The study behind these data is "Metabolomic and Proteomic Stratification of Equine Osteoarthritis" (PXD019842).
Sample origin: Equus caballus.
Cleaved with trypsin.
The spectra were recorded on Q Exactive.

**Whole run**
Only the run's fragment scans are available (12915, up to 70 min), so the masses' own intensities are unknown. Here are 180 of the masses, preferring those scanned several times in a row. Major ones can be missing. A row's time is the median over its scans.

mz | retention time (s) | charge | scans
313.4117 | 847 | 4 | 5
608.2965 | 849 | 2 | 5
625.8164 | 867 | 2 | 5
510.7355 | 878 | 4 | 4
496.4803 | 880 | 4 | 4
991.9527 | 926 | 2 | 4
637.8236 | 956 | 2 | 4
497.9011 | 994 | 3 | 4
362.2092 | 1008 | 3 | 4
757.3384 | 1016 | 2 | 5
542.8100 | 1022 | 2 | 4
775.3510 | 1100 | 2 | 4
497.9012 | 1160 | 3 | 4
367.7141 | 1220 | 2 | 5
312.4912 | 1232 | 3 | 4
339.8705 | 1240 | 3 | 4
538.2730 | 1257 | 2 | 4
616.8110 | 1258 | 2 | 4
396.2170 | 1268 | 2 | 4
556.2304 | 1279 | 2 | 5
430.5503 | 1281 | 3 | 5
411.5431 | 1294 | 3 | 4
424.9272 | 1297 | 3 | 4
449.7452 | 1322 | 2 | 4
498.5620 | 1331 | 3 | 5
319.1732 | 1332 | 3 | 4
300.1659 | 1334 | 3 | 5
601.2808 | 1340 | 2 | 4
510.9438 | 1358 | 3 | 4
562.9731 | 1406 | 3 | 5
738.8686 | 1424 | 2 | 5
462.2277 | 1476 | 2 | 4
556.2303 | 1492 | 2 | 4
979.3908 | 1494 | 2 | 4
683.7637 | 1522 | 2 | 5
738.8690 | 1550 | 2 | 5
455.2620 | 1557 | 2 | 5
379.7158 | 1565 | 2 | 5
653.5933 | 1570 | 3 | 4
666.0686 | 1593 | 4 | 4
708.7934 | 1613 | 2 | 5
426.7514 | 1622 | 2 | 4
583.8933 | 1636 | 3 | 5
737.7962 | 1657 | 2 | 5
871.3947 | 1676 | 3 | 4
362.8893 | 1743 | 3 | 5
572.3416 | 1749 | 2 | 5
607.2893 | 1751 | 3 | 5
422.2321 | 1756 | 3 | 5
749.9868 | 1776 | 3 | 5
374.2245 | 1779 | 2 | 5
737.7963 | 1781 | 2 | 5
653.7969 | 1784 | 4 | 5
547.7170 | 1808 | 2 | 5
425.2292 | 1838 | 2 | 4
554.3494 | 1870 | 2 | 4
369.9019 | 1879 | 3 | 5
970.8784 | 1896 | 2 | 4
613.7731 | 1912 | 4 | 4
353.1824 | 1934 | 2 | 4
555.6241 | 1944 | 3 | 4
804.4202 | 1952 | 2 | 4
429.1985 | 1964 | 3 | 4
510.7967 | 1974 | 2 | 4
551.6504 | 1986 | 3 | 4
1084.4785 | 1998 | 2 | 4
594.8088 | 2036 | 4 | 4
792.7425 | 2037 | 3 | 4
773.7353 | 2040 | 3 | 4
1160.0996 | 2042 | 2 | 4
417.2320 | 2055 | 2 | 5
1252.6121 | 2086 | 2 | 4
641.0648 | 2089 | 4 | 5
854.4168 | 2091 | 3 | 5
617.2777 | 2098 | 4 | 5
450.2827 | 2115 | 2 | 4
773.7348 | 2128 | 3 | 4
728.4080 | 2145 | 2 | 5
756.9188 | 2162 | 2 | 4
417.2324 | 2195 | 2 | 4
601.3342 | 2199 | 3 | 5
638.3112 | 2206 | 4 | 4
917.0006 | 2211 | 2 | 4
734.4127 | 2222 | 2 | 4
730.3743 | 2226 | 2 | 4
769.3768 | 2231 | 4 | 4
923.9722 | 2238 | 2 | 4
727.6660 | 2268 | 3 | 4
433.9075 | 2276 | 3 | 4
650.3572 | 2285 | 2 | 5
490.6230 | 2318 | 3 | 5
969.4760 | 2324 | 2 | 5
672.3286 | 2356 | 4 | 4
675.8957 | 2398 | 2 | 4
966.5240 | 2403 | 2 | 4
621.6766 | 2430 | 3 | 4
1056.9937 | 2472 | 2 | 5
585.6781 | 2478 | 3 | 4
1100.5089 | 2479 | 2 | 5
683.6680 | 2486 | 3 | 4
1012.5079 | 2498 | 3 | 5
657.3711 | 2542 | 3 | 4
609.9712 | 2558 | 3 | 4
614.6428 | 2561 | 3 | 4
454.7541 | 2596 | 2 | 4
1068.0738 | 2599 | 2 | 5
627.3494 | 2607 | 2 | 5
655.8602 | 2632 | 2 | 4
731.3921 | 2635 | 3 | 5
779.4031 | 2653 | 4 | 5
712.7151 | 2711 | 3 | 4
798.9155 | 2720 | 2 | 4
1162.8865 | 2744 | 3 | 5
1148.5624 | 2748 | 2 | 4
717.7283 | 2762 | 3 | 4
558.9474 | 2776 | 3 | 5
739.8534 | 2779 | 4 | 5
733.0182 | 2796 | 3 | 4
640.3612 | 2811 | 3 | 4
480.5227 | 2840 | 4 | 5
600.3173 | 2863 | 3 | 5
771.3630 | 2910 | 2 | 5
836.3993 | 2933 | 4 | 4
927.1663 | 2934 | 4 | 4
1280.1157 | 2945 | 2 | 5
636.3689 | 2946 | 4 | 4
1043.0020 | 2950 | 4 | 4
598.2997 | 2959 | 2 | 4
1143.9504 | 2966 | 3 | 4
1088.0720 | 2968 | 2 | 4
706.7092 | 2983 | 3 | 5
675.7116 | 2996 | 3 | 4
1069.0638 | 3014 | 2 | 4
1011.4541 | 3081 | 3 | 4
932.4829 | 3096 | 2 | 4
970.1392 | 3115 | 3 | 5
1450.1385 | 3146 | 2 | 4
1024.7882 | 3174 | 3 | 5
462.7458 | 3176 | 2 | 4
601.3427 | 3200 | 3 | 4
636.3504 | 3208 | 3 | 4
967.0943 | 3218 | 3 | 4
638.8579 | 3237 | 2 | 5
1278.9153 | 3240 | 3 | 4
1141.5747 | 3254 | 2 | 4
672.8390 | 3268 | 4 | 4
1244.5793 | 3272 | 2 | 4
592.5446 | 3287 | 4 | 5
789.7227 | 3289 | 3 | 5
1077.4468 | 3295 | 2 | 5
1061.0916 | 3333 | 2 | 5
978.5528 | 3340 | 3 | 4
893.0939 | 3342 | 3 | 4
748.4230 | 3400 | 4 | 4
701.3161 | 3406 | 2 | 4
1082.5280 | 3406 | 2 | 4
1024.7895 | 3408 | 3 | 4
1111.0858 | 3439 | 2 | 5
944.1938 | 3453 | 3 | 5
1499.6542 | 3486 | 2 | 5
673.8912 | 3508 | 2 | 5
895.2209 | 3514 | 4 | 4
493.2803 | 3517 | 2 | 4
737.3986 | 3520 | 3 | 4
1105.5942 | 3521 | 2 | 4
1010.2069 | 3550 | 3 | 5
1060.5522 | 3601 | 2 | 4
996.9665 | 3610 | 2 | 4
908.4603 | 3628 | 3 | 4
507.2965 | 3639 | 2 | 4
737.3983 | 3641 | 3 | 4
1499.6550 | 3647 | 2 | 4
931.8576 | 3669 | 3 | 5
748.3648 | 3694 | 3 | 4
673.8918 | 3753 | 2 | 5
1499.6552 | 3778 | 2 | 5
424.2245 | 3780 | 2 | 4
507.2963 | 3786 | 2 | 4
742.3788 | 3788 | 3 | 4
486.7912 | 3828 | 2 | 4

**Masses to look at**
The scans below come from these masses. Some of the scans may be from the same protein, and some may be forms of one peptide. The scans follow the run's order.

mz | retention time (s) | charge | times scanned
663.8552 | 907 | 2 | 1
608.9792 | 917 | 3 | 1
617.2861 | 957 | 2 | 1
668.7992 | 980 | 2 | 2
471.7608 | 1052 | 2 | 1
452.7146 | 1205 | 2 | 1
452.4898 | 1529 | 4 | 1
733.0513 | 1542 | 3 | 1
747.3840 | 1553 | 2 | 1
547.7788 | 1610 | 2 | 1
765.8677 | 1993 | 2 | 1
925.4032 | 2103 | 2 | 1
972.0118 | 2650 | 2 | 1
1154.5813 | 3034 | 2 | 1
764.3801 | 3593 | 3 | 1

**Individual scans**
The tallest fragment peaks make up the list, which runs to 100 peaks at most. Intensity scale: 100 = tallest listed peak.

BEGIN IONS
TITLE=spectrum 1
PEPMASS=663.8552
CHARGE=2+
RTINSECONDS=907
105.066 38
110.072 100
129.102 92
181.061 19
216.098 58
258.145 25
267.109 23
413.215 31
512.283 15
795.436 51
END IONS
Marked peaks:
Imm-H: 110.072
y1-H2O: 129.102
b2: 216.098
y7: 795.436
y3: 413.215
y2-H2O: 258.145
int(HE): 267.109
y4: 512.283
Possible sequences:
1) SQSTKPSVVHEK, 0.90
From: Calpastatin (CAST, A0A3Q2LD09)

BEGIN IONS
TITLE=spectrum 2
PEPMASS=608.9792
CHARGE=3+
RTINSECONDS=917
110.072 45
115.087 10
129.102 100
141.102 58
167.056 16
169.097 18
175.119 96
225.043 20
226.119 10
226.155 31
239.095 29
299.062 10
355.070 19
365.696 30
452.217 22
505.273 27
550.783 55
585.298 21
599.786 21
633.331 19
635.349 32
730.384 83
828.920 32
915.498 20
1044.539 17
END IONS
Marked peaks:
y1: 175.119
y7: 730.384
a2: 141.102
y12^2: 635.349
y16^2: 828.920
int(PK): 226.155
y7^2: 365.696
y5: 505.273
y17^3: 585.298
y9: 915.498
y6: 633.331
b2: 169.097
y10: 1044.539
int(PQ): 226.119
Possible sequences:
1) APSGENPKEGKPQAGTTR, 0.90
From: Insulin-like growth factor-binding protein 6 (IGFBP6, A0A9L0RQ35)

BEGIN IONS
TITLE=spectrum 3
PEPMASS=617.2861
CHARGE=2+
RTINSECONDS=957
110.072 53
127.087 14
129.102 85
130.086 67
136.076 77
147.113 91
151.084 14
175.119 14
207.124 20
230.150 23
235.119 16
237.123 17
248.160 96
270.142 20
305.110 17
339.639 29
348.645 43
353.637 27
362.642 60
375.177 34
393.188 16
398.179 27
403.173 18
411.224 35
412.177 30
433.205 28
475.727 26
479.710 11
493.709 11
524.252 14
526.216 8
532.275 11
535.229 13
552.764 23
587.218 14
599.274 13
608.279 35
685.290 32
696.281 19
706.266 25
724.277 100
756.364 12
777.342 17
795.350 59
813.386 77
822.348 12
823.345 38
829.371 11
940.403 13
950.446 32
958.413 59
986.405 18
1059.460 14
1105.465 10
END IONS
Marked peaks: nothing assigned
Possible sequences: unknown

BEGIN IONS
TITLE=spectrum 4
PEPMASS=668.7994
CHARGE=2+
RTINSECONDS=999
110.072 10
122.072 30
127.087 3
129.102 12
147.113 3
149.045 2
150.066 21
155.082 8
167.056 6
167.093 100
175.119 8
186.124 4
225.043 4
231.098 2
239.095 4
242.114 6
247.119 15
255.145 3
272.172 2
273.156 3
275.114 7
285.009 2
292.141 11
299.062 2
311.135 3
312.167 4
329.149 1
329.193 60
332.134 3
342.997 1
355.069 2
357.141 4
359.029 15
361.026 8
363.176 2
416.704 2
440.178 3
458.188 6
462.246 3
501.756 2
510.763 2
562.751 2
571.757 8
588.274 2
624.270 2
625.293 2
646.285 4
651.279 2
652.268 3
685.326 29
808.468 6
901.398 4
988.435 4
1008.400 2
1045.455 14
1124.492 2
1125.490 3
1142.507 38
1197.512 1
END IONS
Marked peaks:
a1: 167.093
y3: 329.193
y12: 1142.507
y7: 685.326
y11: 1045.455
b2: 292.141
Imm-H: 110.072
int(PG): 155.082
y1: 175.119
y12^2: 571.757
int(PGS): 242.114
int(PGSSE): 458.188
int(PGSD): 357.141
y10: 988.435
y3-NH3: 312.167
y9: 901.398
b6: 652.268
int(PG-CO): 127.087
y2-NH3: 255.145
y12-NH3: 1125.490
y12-H2O^2: 562.751
b10: 1008.400
y6: 588.274
y2: 272.172
y12-H2O: 1124.492
a6: 624.270
Possible sequences:
1) (cam)-HPGSSEPGSDGPR, 0.45
2) H(cam)PGSSEPGSDGPR, 0.40
Too few site-determining ions to place the modification firmly.
From: Fibrinogen alpha chain (FGA, A0A3Q2HTG2)

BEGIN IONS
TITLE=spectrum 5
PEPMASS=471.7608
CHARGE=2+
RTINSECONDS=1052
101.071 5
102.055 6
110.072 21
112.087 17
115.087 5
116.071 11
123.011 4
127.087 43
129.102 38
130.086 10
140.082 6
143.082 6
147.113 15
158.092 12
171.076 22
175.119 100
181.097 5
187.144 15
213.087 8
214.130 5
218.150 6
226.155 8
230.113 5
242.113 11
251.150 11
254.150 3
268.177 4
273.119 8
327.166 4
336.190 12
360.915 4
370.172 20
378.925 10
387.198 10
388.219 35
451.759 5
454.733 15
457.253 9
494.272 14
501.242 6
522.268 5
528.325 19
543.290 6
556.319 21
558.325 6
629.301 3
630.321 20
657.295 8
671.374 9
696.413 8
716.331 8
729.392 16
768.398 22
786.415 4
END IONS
Marked peaks:
y1: 175.119
b7: 768.398
b5: 556.319
y3-NH3: 370.172
y6: 630.321
a5: 528.325
Imm-R-NH3: 112.087
y7: 729.392
y1-NH3: 158.092
y3: 387.198
b4: 457.253
y2-NH3: 273.119
y5: 543.290
b1: 214.130
int(GVP): 254.150
Possible sequences:
1) (cam)-RVSGVPDR, 0.85
From: a variant or close relative of Immmunoglobulin lambda light chain variable region (IGL, A0A0A1E6K4)

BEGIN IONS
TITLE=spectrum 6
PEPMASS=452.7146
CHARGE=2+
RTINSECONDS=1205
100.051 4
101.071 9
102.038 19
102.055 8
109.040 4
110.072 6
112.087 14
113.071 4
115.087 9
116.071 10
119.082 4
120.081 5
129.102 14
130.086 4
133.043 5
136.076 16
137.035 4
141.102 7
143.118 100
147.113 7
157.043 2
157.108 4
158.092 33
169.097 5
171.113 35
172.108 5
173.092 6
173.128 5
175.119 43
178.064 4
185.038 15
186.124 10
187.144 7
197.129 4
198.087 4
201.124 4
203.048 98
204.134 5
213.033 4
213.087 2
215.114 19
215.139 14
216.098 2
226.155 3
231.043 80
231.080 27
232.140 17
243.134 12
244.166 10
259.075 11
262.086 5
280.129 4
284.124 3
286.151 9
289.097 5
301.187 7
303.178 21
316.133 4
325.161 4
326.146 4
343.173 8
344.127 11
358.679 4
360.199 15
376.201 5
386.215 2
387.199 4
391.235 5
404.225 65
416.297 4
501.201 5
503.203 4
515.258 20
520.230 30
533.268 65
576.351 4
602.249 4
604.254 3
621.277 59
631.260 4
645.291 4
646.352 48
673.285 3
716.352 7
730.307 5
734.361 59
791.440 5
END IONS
Marked peaks:
y5: 533.268
y4: 404.225
y6: 646.352
y1: 175.119
y1-NH3: 158.092
a2: 231.080
y3: 303.178
y5-H2O: 515.258
y2-NH3: 215.114
y2: 232.140
Imm-R-NH3: 112.087
b2: 259.075
y3-NH3: 286.151
Imm-E: 102.055
b4: 501.201
b7: 730.307
y4-NH3: 387.199
a6: 645.291
y1-H2O: 157.108
b5: 602.249
b6: 673.285
y4-H2O: 386.215
Possible sequences:
1) M(ox)E(-h2o)LETAGR, 0.90
From: Fibrinogen alpha chain (FGA, A0A3Q2HTG2)

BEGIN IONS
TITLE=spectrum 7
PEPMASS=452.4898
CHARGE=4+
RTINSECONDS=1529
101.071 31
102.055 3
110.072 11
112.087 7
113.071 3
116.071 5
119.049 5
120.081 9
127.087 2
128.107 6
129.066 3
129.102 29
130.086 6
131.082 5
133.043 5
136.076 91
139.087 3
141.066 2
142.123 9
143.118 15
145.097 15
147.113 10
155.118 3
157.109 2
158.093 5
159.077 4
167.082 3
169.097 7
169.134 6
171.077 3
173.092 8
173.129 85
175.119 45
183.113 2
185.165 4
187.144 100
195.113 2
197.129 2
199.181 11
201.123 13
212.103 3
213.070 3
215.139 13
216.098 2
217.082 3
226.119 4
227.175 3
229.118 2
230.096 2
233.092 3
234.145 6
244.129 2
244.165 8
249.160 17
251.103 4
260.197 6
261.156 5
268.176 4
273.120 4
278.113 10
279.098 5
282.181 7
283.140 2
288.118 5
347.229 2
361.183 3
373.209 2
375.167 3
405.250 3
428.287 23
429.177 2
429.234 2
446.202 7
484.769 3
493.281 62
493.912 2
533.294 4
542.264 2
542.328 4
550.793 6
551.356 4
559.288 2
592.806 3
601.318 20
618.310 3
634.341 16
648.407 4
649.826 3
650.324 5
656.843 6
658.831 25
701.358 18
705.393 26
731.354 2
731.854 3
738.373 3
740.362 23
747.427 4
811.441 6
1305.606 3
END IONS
Marked peaks:
a2: 187.144
Imm-Y: 136.076
y9^2: 493.281
y1: 175.119
y12^2: 658.831
y13^2: 740.362
y11^2: 601.318
y7: 701.358
b2: 215.139
int(LI-CO): 199.181
Imm-R-NH3: 112.087
int(YD): 279.098
y12-NH3^2: 650.324
y1-NH3: 158.093
int(AS-CO): 131.082
int(AS): 159.077
int(YD-CO): 251.103
int(SGV-H2O): 226.119
y2-NH3: 273.120
y11-NH3^2: 592.806
y13-NH3^2: 731.854
y12-H2O^2: 649.826
y9-NH3^2: 484.769
int(LI): 227.175
int(DT): 217.082
y1-H2O: 157.109
y13^3: 493.912
y13-H2O^2: 731.354
int(ASG): 216.098
int(AS-H2O): 141.066
int(SGV): 244.129
b2-H2O: 197.129
y8^2: 429.234
Possible sequences:
1) TLIYDDTKRASGVPDR, 0.98
From: a variant or close relative of Immmunoglobulin lambda light chain variable region (IGL, A0A0A1E6K4)

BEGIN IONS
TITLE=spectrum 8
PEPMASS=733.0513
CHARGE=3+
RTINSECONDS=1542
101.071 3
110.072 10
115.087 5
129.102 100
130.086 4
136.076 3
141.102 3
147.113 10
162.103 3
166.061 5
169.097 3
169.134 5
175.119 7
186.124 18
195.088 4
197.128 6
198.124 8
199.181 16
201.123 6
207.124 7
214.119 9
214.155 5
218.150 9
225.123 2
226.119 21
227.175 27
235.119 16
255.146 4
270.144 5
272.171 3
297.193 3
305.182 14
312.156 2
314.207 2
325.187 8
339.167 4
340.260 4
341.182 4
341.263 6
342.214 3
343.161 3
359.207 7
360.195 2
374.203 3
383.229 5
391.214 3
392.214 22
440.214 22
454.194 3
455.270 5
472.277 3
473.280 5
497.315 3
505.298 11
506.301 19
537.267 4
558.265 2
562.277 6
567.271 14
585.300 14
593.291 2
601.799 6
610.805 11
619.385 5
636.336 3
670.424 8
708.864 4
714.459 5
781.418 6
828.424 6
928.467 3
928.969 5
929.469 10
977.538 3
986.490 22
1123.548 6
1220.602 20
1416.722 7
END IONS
Marked peaks:
a1: 129.102
int(PQVD): 440.214
y10: 986.490
int(PQ): 226.119
y12: 1220.602
a2: 186.124
int(PH): 235.119
y5: 585.300
y12^2: 610.805
Imm-H: 110.072
y9: 929.469
b2: 214.119
int(PQ-CO): 198.124
b3-NH3: 325.187
y1: 175.119
y14: 1416.722
int(PH-CO): 207.124
y3: 359.207
int(PV): 197.128
y11: 1123.548
y11^2: 562.277
b7: 781.418
y12-H2O^2: 601.799
y8: 828.424
int(PV-CO): 169.134
y18^2 M+1: 928.969
y14^2: 708.864
int(PQVDP): 537.267
int(HG): 195.088
y2-NH3: 255.146
int(GSVP): 341.182
b3: 342.214
y2: 272.171
b9: 977.538
int(QVD): 343.161
y18^2: 928.467
Imm-Q: 101.071
b7^2: 391.214
int(PQVDPV): 636.336
int(VDP): 312.156
Possible sequences:
1) (cam)-VGKPQVDPVPHGTGSVPESPR, 0.70
From: Fibrinogen alpha chain (FGA, A0A3Q2HTG2), if the peptide is right

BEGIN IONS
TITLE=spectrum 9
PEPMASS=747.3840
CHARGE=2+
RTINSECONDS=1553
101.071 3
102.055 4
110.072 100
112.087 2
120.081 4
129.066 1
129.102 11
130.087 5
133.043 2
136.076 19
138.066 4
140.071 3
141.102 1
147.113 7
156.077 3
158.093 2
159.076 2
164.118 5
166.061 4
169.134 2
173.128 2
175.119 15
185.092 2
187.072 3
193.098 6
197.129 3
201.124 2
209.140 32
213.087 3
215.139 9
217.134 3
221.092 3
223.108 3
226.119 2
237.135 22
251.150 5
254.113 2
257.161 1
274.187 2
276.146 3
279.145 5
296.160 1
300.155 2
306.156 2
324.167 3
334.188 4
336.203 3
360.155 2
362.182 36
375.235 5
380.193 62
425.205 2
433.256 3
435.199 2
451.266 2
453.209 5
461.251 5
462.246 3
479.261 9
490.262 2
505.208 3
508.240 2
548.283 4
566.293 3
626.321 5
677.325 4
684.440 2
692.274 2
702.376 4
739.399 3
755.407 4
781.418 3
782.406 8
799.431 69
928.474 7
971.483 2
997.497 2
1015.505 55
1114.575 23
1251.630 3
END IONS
Marked peaks:
Imm-H: 110.072
y7: 799.431
b3: 380.193
y9: 1015.505
b3-H2O: 362.182
int(HV-CO): 209.140
y10: 1114.575
int(HV): 237.135
y1: 175.119
a2: 215.139
b4: 479.261
y7-NH3: 782.406
y8: 928.474
int(IH): 251.150
b4-H2O: 461.251
y3: 375.235
y11^2: 626.321
int(HVSE): 453.209
y6: 702.376
b6-H2O: 677.325
b5-H2O: 548.283
a1: 102.055
int(HVS): 324.167
y11: 1251.630
b5: 566.293
y7-H2O: 781.418
y9-H2O: 997.497
a4: 451.266
int(HVS-H2O): 306.156
y1-NH3: 158.093
y2: 274.187
int(EPPT): 425.205
int(TV-CO): 173.128
int(TV): 201.124
Imm-R-NH3: 112.087
y2-NH3: 257.161
int(PPT): 296.160
Possible sequences:
1) EIHVSEPPTETVR, 0.99
From: Alpha-2-macroglobulin (A2M, F6RI47)

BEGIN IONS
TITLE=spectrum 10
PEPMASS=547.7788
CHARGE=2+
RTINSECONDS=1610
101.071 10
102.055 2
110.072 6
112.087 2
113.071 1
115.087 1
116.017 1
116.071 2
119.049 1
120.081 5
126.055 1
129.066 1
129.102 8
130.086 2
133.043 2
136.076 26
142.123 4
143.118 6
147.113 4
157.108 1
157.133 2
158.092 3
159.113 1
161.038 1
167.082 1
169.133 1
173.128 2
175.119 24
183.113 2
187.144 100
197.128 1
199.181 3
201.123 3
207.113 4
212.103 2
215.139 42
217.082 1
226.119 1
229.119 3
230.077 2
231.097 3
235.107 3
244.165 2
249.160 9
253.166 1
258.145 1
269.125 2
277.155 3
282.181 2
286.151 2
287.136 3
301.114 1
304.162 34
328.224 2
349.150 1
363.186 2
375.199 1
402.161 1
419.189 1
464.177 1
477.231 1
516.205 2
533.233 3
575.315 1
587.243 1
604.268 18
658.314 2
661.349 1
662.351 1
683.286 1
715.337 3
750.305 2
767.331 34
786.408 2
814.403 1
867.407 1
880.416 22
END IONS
Marked peaks:
a2: 187.144
b2: 215.139
y2: 304.162
y6: 767.331
Imm-Y: 136.076
y1: 175.119
y7: 880.416
y5: 604.268
int(IY-CO): 249.160
int(YA-CO): 207.113
y1-NH3: 158.092
y2-NH3: 287.136
int(IY): 277.155
y4: 533.233
int(YA): 235.107
Imm-E: 102.055
y6-NH3: 750.305
Imm-R-NH3: 112.087
b3: 328.224
y4-NH3: 516.205
int(NN(deam)): 230.077
y2-H2O: 286.151
int(YANN(deam)): 464.177
y3-NH3: 402.161
int(ANN(deam)): 301.114
int(YAN): 349.150
y3: 419.189
y5-NH3: 587.243
y1-H2O: 157.108
b2-H2O: 197.128
Possible sequences:
1) TLIYANN(deam)ER, 0.99
From: a variant or close relative of Immmunoglobulin lambda light chain variable region (IGL, A0A0A1E6K4)

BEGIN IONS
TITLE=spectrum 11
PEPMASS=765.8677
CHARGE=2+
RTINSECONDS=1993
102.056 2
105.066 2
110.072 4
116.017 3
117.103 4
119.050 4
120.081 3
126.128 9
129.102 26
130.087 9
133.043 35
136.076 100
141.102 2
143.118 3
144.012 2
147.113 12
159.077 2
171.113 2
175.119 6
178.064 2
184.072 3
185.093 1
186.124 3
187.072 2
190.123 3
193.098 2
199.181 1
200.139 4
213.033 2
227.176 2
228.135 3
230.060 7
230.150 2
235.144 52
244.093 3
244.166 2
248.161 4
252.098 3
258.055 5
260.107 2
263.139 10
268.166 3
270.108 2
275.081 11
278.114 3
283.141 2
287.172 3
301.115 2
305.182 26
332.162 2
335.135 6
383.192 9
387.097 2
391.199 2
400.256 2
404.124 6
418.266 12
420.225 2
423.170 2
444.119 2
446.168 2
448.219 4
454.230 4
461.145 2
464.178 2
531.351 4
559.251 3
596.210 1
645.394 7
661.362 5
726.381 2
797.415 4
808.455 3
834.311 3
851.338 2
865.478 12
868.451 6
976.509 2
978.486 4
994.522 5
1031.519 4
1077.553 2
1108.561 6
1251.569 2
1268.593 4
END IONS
Marked peaks:
Imm-Y: 136.076
a2: 235.144
Imm-C(cam): 133.043
y3: 305.182
y1-H2O: 129.102
y8: 865.478
y4: 418.266
y1: 147.113
int(C(cam)N): 275.081
b2: 263.139
y1-NH3: 130.087
y6: 645.394
int(GYN): 335.135
y10: 1108.561
int(C(cam)NE): 404.124
y9: 994.522
y2: 248.161
y11: 1268.593
int(GYNL): 448.219
int(NL-CO): 200.139
y5: 531.351
int(NL): 228.135
y7: 808.455
y3-H2O: 287.172
int(IG-CO): 143.118
int(NE): 244.093
int(YN): 278.114
int(YNL): 391.199
b3: 423.170
int(GT): 159.077
y4-H2O: 400.256
y9-H2O: 976.509
Imm-E: 102.056
int(VC(cam)): 260.107
int(EG): 187.072
int(NEGY): 464.178
int(NEG): 301.115
int(LI): 227.176
y2-H2O: 230.150
y11-NH3: 1251.569
int(IG): 171.113
int(C(cam)NEG): 461.145
int(LI-CO): 199.181
Possible sequences:
1) YVC(cam)NEGYNLIGTK, 0.99
From: Membrane cofactor protein (A0A3Q2HHC7)

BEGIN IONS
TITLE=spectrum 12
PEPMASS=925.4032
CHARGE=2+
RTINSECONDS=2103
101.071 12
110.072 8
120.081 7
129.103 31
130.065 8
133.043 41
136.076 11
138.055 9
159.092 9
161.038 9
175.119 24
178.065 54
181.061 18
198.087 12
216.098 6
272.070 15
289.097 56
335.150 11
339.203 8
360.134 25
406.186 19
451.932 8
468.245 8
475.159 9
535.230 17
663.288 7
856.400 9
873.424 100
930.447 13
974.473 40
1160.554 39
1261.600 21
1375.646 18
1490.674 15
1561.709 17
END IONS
Marked peaks:
y7: 873.424
b2: 289.097
a1: 133.043
y8: 974.473
y9: 1160.554
b3: 360.134
y1: 175.119
y10: 1261.600
y3: 406.186
y11: 1375.646
y13: 1561.709
y4: 535.230
b2-NH3: 272.070
y12: 1490.674
Imm-Q: 101.071
int(NT-H2O): 198.087
y2: 335.150
b4: 475.159
y7-NH3: 856.400
Imm-W: 159.092
int(PLQ): 339.203
int(PLQE): 468.245
y5: 663.288
int(NT): 216.098
Possible sequences:
1) C(cam)QADNTWTPLQEAC(cam)R, 0.99
From: Membrane cofactor protein (A0A3Q2HHC7)

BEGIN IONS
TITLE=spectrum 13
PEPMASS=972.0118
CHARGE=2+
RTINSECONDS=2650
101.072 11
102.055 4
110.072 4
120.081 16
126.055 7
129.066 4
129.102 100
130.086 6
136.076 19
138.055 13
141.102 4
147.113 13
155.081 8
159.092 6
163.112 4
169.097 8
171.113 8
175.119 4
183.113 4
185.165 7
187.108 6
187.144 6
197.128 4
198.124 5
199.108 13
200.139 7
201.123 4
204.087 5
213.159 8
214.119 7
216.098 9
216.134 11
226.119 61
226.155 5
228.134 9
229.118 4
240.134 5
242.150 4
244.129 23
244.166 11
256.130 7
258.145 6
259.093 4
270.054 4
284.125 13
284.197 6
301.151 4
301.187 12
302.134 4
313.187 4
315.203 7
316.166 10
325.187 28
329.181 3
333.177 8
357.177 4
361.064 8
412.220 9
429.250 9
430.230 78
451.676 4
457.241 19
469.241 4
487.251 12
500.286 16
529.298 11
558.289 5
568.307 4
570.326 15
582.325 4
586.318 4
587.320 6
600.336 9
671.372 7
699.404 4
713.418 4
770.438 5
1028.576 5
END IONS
Marked peaks:
a1: 129.102
y4: 430.230
b2-H2O: 226.119
b3-H2O: 325.187
b2: 244.129
b4: 457.241
Imm-F: 120.081
int(PAFLA): 500.286
b5: 570.326
int(PGE): 284.125
y1: 147.113
a2: 216.134
y5: 529.298
int(PAF): 316.166
int(NL): 228.134
int(PAFL): 429.250
y4-H2O: 412.220
y6: 600.336
int(PA): 169.097
int(AV): 171.113
int(PG): 155.081
y3: 333.177
a3: 315.203
int(NL-CO): 200.139
int(SPA): 256.130
int(VN): 214.119
int(LAV): 284.197
int(SV): 187.108
y2-H2O: 258.145
y1-NH3: 130.086
y10: 1028.576
Imm-E: 102.055
int(PA-CO): 141.102
int(VP): 197.128
int(SVN): 301.151
y6-H2O: 582.325
int(NLE): 357.177
y7: 713.418
int(EE): 259.093
Possible sequences:
1) (cam)-VSVNLEESPAFLAVPGEK, 0.75
From: Alpha-2-macroglobulin (A2M, F6RI47), if the peptide is right

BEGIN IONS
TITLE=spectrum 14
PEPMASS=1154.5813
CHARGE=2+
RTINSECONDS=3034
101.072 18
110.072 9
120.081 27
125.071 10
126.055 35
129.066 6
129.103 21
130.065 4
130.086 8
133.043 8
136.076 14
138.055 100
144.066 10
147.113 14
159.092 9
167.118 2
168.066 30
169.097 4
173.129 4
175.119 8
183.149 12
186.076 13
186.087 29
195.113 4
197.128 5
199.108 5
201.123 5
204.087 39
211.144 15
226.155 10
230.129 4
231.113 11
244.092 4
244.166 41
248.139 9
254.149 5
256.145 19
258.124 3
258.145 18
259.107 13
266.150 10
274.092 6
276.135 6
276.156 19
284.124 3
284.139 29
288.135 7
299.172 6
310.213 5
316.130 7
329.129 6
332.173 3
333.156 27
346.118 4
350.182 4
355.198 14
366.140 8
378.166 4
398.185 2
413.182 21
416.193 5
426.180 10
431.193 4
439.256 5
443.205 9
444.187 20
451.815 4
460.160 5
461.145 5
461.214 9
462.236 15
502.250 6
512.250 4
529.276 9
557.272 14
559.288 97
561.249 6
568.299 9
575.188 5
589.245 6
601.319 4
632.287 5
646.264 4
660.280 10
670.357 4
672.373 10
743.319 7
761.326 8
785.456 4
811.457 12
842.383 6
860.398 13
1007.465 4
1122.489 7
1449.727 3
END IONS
Marked peaks:
y4: 559.288
b3: 333.156
Imm-F: 120.081
int(PWE): 413.182
y1-H2O: 129.103
b4-NH3: 444.187
y2: 276.156
a1: 101.072
y2-H2O: 258.145
y3: 462.236
Imm-Y: 136.076
b5-NH3: 557.272
y1: 147.113
b2-NH3: 259.107
y5: 672.373
a2: 248.139
b4: 461.214
b4-H2O: 443.205
Imm-W: 159.092
Imm-C(cam): 133.043
y1-NH3: 130.086
b3-NH3: 316.130
int(GQI): 299.172
b2: 276.135
int(C(cam)NAD): 461.145
int(NC(cam)NA): 460.160
int(DVY): 378.166
b6-NH3: 670.357
int(C(cam)NA): 346.118
y6: 785.456
b2-H2O: 258.124
Possible sequences:
1) QFGQILNC(cam)NADVYLIPWEK, 0.99
From: Thiol proteinase inhibitor (KNG1, F7C0D9)

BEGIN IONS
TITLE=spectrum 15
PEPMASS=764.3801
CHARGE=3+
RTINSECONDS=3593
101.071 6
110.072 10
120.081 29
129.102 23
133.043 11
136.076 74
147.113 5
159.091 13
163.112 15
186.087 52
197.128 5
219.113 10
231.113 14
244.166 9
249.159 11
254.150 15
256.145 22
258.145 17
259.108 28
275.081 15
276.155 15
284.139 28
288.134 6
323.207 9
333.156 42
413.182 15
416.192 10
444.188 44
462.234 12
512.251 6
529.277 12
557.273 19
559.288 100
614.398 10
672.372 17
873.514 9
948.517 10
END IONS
Relative to scan 14, this peptide measures about 17.03 Da lighter. Shared peaks include that scan's y1, y2, y3, y4 and y5. Shifted by that mass: that scan's b2 to 259.108, b4 to 444.188.
Marked peaks:
y4: 559.288
Imm-Y: 136.076
int(GQ): 186.087
b4: 444.188
int(FGQ): 333.156
Imm-F: 120.081
int(PW): 284.139
b2: 259.108
y1-H2O: 129.102
int(PW-CO): 256.145
b5: 557.273
y5: 672.372
y2-H2O: 258.145
int(NC(cam)): 275.081
y2: 276.155
int(PWE): 413.182
a2: 231.113
Imm-W: 159.091
a5: 529.277
y3: 462.234
Imm-C(cam): 133.043
a4: 416.192
y7: 948.517
Imm-Q: 101.071
a3: 288.134
y1: 147.113
Possible sequences:
1) (pyro)-QFGQILNC(cam)NADVYLIPWEK, 0.99
From: Thiol proteinase inhibitor (KNG1, F7C0D9)

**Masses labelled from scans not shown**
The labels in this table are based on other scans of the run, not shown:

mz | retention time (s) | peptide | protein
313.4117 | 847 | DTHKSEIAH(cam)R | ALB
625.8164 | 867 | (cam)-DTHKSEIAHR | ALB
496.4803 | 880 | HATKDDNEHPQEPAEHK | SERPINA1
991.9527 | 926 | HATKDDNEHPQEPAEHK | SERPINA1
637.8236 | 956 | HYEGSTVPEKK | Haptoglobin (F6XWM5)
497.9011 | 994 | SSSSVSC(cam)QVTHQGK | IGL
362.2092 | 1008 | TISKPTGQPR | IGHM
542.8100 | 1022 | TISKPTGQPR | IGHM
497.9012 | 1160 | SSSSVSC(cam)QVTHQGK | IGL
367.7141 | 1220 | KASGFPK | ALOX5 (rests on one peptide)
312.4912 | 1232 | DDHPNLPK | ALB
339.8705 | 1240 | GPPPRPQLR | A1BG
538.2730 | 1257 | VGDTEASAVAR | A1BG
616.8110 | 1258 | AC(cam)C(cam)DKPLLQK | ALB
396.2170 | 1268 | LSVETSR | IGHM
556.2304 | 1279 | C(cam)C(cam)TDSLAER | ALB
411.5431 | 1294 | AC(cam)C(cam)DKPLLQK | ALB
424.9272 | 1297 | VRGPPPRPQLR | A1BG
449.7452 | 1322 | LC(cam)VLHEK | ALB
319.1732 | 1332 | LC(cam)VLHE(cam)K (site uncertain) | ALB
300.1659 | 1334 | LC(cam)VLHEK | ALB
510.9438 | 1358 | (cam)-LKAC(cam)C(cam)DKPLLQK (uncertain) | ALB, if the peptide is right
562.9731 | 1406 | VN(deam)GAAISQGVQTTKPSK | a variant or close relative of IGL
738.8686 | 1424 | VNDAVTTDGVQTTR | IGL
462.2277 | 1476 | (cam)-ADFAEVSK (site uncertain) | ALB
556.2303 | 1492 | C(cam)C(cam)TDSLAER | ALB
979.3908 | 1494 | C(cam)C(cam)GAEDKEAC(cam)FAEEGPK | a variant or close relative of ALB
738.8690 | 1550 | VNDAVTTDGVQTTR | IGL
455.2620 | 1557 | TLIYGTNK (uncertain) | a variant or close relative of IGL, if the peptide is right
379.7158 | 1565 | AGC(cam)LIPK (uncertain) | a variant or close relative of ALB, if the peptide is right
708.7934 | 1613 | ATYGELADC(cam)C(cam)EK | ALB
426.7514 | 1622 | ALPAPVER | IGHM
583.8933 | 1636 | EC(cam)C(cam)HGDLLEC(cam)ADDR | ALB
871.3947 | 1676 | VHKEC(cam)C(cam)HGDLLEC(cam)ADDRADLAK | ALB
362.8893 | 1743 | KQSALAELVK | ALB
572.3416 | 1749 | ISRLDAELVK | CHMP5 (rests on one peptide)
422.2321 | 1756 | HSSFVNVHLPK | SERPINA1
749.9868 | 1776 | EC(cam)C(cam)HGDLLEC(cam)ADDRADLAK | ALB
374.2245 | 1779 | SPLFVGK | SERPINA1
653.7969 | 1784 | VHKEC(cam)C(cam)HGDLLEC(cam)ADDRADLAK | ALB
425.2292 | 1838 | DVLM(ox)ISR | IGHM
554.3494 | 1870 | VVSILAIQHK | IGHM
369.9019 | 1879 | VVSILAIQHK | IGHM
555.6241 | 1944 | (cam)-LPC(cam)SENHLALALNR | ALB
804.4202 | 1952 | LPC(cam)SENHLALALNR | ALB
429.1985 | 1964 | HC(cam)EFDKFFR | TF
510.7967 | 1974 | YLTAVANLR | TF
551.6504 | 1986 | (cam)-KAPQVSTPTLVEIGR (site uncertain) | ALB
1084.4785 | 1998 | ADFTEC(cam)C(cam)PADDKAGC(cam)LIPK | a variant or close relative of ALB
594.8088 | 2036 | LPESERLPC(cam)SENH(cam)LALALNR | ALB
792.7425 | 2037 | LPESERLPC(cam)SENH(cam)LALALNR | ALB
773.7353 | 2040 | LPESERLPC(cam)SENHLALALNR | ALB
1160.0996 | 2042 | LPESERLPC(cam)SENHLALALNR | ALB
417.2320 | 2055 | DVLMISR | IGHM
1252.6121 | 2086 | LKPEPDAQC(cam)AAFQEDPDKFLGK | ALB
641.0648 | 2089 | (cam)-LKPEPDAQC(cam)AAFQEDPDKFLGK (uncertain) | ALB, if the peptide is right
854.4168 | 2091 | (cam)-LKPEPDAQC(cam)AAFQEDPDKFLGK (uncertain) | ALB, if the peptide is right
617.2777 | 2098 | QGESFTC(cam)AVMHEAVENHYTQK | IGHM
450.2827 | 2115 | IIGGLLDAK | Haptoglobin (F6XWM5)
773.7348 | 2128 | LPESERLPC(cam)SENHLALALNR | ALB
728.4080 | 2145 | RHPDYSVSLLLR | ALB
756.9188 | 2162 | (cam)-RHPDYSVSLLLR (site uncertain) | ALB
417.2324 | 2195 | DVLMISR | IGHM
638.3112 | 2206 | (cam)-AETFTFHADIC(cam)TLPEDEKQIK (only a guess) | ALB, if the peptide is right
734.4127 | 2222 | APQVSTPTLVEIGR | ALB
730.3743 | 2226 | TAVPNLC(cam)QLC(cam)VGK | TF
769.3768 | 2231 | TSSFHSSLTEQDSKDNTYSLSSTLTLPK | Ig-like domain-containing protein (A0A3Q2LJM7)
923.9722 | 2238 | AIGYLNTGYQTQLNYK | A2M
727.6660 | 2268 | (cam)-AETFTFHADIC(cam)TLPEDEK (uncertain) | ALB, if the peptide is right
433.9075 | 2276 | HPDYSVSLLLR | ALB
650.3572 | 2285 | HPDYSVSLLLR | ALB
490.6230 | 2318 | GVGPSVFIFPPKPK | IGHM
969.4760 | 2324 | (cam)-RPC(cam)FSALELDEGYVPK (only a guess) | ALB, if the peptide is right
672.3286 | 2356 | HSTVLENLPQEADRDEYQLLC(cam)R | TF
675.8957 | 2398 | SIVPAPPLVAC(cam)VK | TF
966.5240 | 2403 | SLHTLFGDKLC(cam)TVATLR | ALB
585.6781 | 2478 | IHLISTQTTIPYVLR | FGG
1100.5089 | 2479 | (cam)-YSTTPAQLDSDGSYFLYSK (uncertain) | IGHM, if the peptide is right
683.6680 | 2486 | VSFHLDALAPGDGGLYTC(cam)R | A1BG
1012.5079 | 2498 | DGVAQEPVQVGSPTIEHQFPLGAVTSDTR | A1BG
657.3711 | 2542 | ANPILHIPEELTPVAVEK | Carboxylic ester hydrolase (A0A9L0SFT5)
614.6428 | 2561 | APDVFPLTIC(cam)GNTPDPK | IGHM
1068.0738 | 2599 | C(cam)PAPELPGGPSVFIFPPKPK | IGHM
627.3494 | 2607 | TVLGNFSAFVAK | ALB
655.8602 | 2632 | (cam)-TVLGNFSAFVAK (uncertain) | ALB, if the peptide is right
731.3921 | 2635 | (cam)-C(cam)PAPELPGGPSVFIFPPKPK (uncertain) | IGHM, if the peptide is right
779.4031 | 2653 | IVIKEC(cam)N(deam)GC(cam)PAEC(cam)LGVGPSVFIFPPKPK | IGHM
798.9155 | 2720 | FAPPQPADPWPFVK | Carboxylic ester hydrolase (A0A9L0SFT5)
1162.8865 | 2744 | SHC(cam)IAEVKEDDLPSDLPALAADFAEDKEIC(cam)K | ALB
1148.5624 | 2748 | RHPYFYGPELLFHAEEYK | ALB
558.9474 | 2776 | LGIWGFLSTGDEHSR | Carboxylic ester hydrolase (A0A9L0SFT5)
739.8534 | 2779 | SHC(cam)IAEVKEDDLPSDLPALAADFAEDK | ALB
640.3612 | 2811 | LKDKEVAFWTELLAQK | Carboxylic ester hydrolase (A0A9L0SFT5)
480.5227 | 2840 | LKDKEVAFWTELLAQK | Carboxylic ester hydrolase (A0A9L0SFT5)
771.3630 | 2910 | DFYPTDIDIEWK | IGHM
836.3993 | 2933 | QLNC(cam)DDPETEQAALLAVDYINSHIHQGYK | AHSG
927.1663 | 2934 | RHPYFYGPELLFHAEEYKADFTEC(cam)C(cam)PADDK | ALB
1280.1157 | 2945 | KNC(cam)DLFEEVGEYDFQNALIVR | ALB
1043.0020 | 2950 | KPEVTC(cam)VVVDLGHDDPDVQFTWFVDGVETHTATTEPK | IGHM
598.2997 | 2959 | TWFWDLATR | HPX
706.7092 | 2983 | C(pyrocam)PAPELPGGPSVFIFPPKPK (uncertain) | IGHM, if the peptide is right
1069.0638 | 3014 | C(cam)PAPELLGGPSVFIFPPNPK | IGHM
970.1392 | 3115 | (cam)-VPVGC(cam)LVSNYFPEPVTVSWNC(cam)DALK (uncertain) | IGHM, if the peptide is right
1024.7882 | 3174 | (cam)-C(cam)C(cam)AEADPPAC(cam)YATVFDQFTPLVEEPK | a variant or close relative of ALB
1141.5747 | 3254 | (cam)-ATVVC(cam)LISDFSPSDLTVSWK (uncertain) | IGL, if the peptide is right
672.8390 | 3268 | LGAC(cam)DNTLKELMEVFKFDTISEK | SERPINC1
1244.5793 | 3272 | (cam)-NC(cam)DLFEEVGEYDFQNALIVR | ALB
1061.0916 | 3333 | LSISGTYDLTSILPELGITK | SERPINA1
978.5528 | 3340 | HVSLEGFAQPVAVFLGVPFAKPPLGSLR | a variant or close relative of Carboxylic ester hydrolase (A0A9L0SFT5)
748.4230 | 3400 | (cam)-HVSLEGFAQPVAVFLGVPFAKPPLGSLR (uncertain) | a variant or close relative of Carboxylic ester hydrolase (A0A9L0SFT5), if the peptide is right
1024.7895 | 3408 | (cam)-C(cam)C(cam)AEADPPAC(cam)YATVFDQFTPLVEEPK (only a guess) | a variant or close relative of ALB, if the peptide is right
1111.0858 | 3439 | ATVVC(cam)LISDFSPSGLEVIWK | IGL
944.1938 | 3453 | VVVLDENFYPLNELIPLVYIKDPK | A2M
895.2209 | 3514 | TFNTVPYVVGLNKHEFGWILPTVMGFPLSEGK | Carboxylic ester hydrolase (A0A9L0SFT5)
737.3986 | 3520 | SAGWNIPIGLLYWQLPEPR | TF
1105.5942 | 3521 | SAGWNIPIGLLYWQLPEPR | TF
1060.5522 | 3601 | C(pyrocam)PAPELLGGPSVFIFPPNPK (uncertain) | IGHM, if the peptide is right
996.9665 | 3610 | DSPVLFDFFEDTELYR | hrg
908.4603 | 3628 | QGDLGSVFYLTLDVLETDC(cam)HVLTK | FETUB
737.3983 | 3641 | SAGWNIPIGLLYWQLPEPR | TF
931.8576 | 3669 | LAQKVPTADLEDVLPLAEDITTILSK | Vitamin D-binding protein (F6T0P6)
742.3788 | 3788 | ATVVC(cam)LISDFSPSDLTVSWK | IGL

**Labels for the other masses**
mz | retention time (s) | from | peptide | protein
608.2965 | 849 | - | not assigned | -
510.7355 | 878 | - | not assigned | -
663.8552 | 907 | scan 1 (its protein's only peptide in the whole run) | SQSTKPSVVHEK | CAST (rests on one peptide)
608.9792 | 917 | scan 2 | APSGENPKEGKPQAGTTR | IGFBP6
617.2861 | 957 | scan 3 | not assigned | -
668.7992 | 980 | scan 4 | (cam)-HPGSSEPGSDGPR (site uncertain) | FGA
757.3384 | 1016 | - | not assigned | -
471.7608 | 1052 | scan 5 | (cam)-RVSGVPDR | a variant or close relative of IGL
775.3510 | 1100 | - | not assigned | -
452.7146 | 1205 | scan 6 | M(ox)E(-h2o)LETAGR | FGA
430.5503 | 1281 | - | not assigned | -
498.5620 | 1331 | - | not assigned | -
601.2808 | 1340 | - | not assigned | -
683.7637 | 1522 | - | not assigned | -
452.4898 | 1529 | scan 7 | TLIYDDTKRASGVPDR | a variant or close relative of IGL
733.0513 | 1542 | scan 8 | (cam)-VGKPQVDPVPHGTGSVPESPR (uncertain) | FGA, if the peptide is right
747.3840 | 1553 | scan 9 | EIHVSEPPTETVR | A2M
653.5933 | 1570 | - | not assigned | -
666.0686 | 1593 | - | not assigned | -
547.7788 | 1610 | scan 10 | TLIYANN(deam)ER | a variant or close relative of IGL
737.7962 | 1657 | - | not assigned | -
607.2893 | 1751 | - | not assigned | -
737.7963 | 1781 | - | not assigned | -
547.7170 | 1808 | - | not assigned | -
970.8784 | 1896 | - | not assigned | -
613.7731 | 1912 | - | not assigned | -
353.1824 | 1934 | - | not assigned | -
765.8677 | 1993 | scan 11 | YVC(cam)NEGYNLIGTK | Membrane cofactor protein (A0A3Q2HHC7)
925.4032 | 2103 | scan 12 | C(cam)QADNTWTPLQEAC(cam)R | Membrane cofactor protein (A0A3Q2HHC7)
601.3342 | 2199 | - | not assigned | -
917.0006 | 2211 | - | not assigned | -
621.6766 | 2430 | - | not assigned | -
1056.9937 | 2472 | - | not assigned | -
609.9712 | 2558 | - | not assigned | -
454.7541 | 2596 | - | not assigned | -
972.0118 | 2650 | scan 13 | (cam)-VSVNLEESPAFLAVPGEK (uncertain) | A2M, if the peptide is right
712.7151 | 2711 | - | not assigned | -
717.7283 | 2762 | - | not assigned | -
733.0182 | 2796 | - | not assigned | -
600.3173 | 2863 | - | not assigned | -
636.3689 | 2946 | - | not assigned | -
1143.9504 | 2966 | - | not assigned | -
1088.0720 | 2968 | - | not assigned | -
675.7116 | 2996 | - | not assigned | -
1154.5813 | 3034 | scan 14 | QFGQILNC(cam)NADVYLIPWEK | KNG1
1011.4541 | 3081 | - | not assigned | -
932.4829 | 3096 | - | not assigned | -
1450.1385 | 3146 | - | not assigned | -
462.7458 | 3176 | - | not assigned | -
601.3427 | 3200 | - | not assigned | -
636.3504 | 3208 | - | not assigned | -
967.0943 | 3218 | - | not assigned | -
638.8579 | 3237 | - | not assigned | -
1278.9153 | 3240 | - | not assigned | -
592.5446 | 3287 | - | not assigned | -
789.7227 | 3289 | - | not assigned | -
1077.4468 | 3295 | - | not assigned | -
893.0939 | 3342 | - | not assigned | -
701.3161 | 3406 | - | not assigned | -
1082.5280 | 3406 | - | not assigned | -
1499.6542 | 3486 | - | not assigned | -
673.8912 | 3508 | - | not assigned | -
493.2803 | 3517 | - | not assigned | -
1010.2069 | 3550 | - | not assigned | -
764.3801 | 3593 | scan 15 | (pyro)-QFGQILNC(cam)NADVYLIPWEK | KNG1
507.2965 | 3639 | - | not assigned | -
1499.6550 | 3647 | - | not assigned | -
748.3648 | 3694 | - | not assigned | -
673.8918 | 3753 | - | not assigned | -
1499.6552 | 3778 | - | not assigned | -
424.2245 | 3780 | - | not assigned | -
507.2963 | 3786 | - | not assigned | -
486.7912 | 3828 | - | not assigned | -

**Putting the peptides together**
- Scans 4 and 6: 2 peptides of Fibrinogen alpha chain (FGA, A0A3Q2HTG2). These scans cover residues 256-263 and 412-424 of its 733 residues. Scan 8 may belong here too.
- Scans 5, 7 and 10: 3 peptides of Immmunoglobulin lambda light chain variable region (IGL, A0A0A1E6K4) or of its close relatives.
- Scans 11 and 12: 2 peptides of Membrane cofactor protein (A0A3Q2HHC7). These scans cover residues 89-103 and 196-208 of its 456 residues.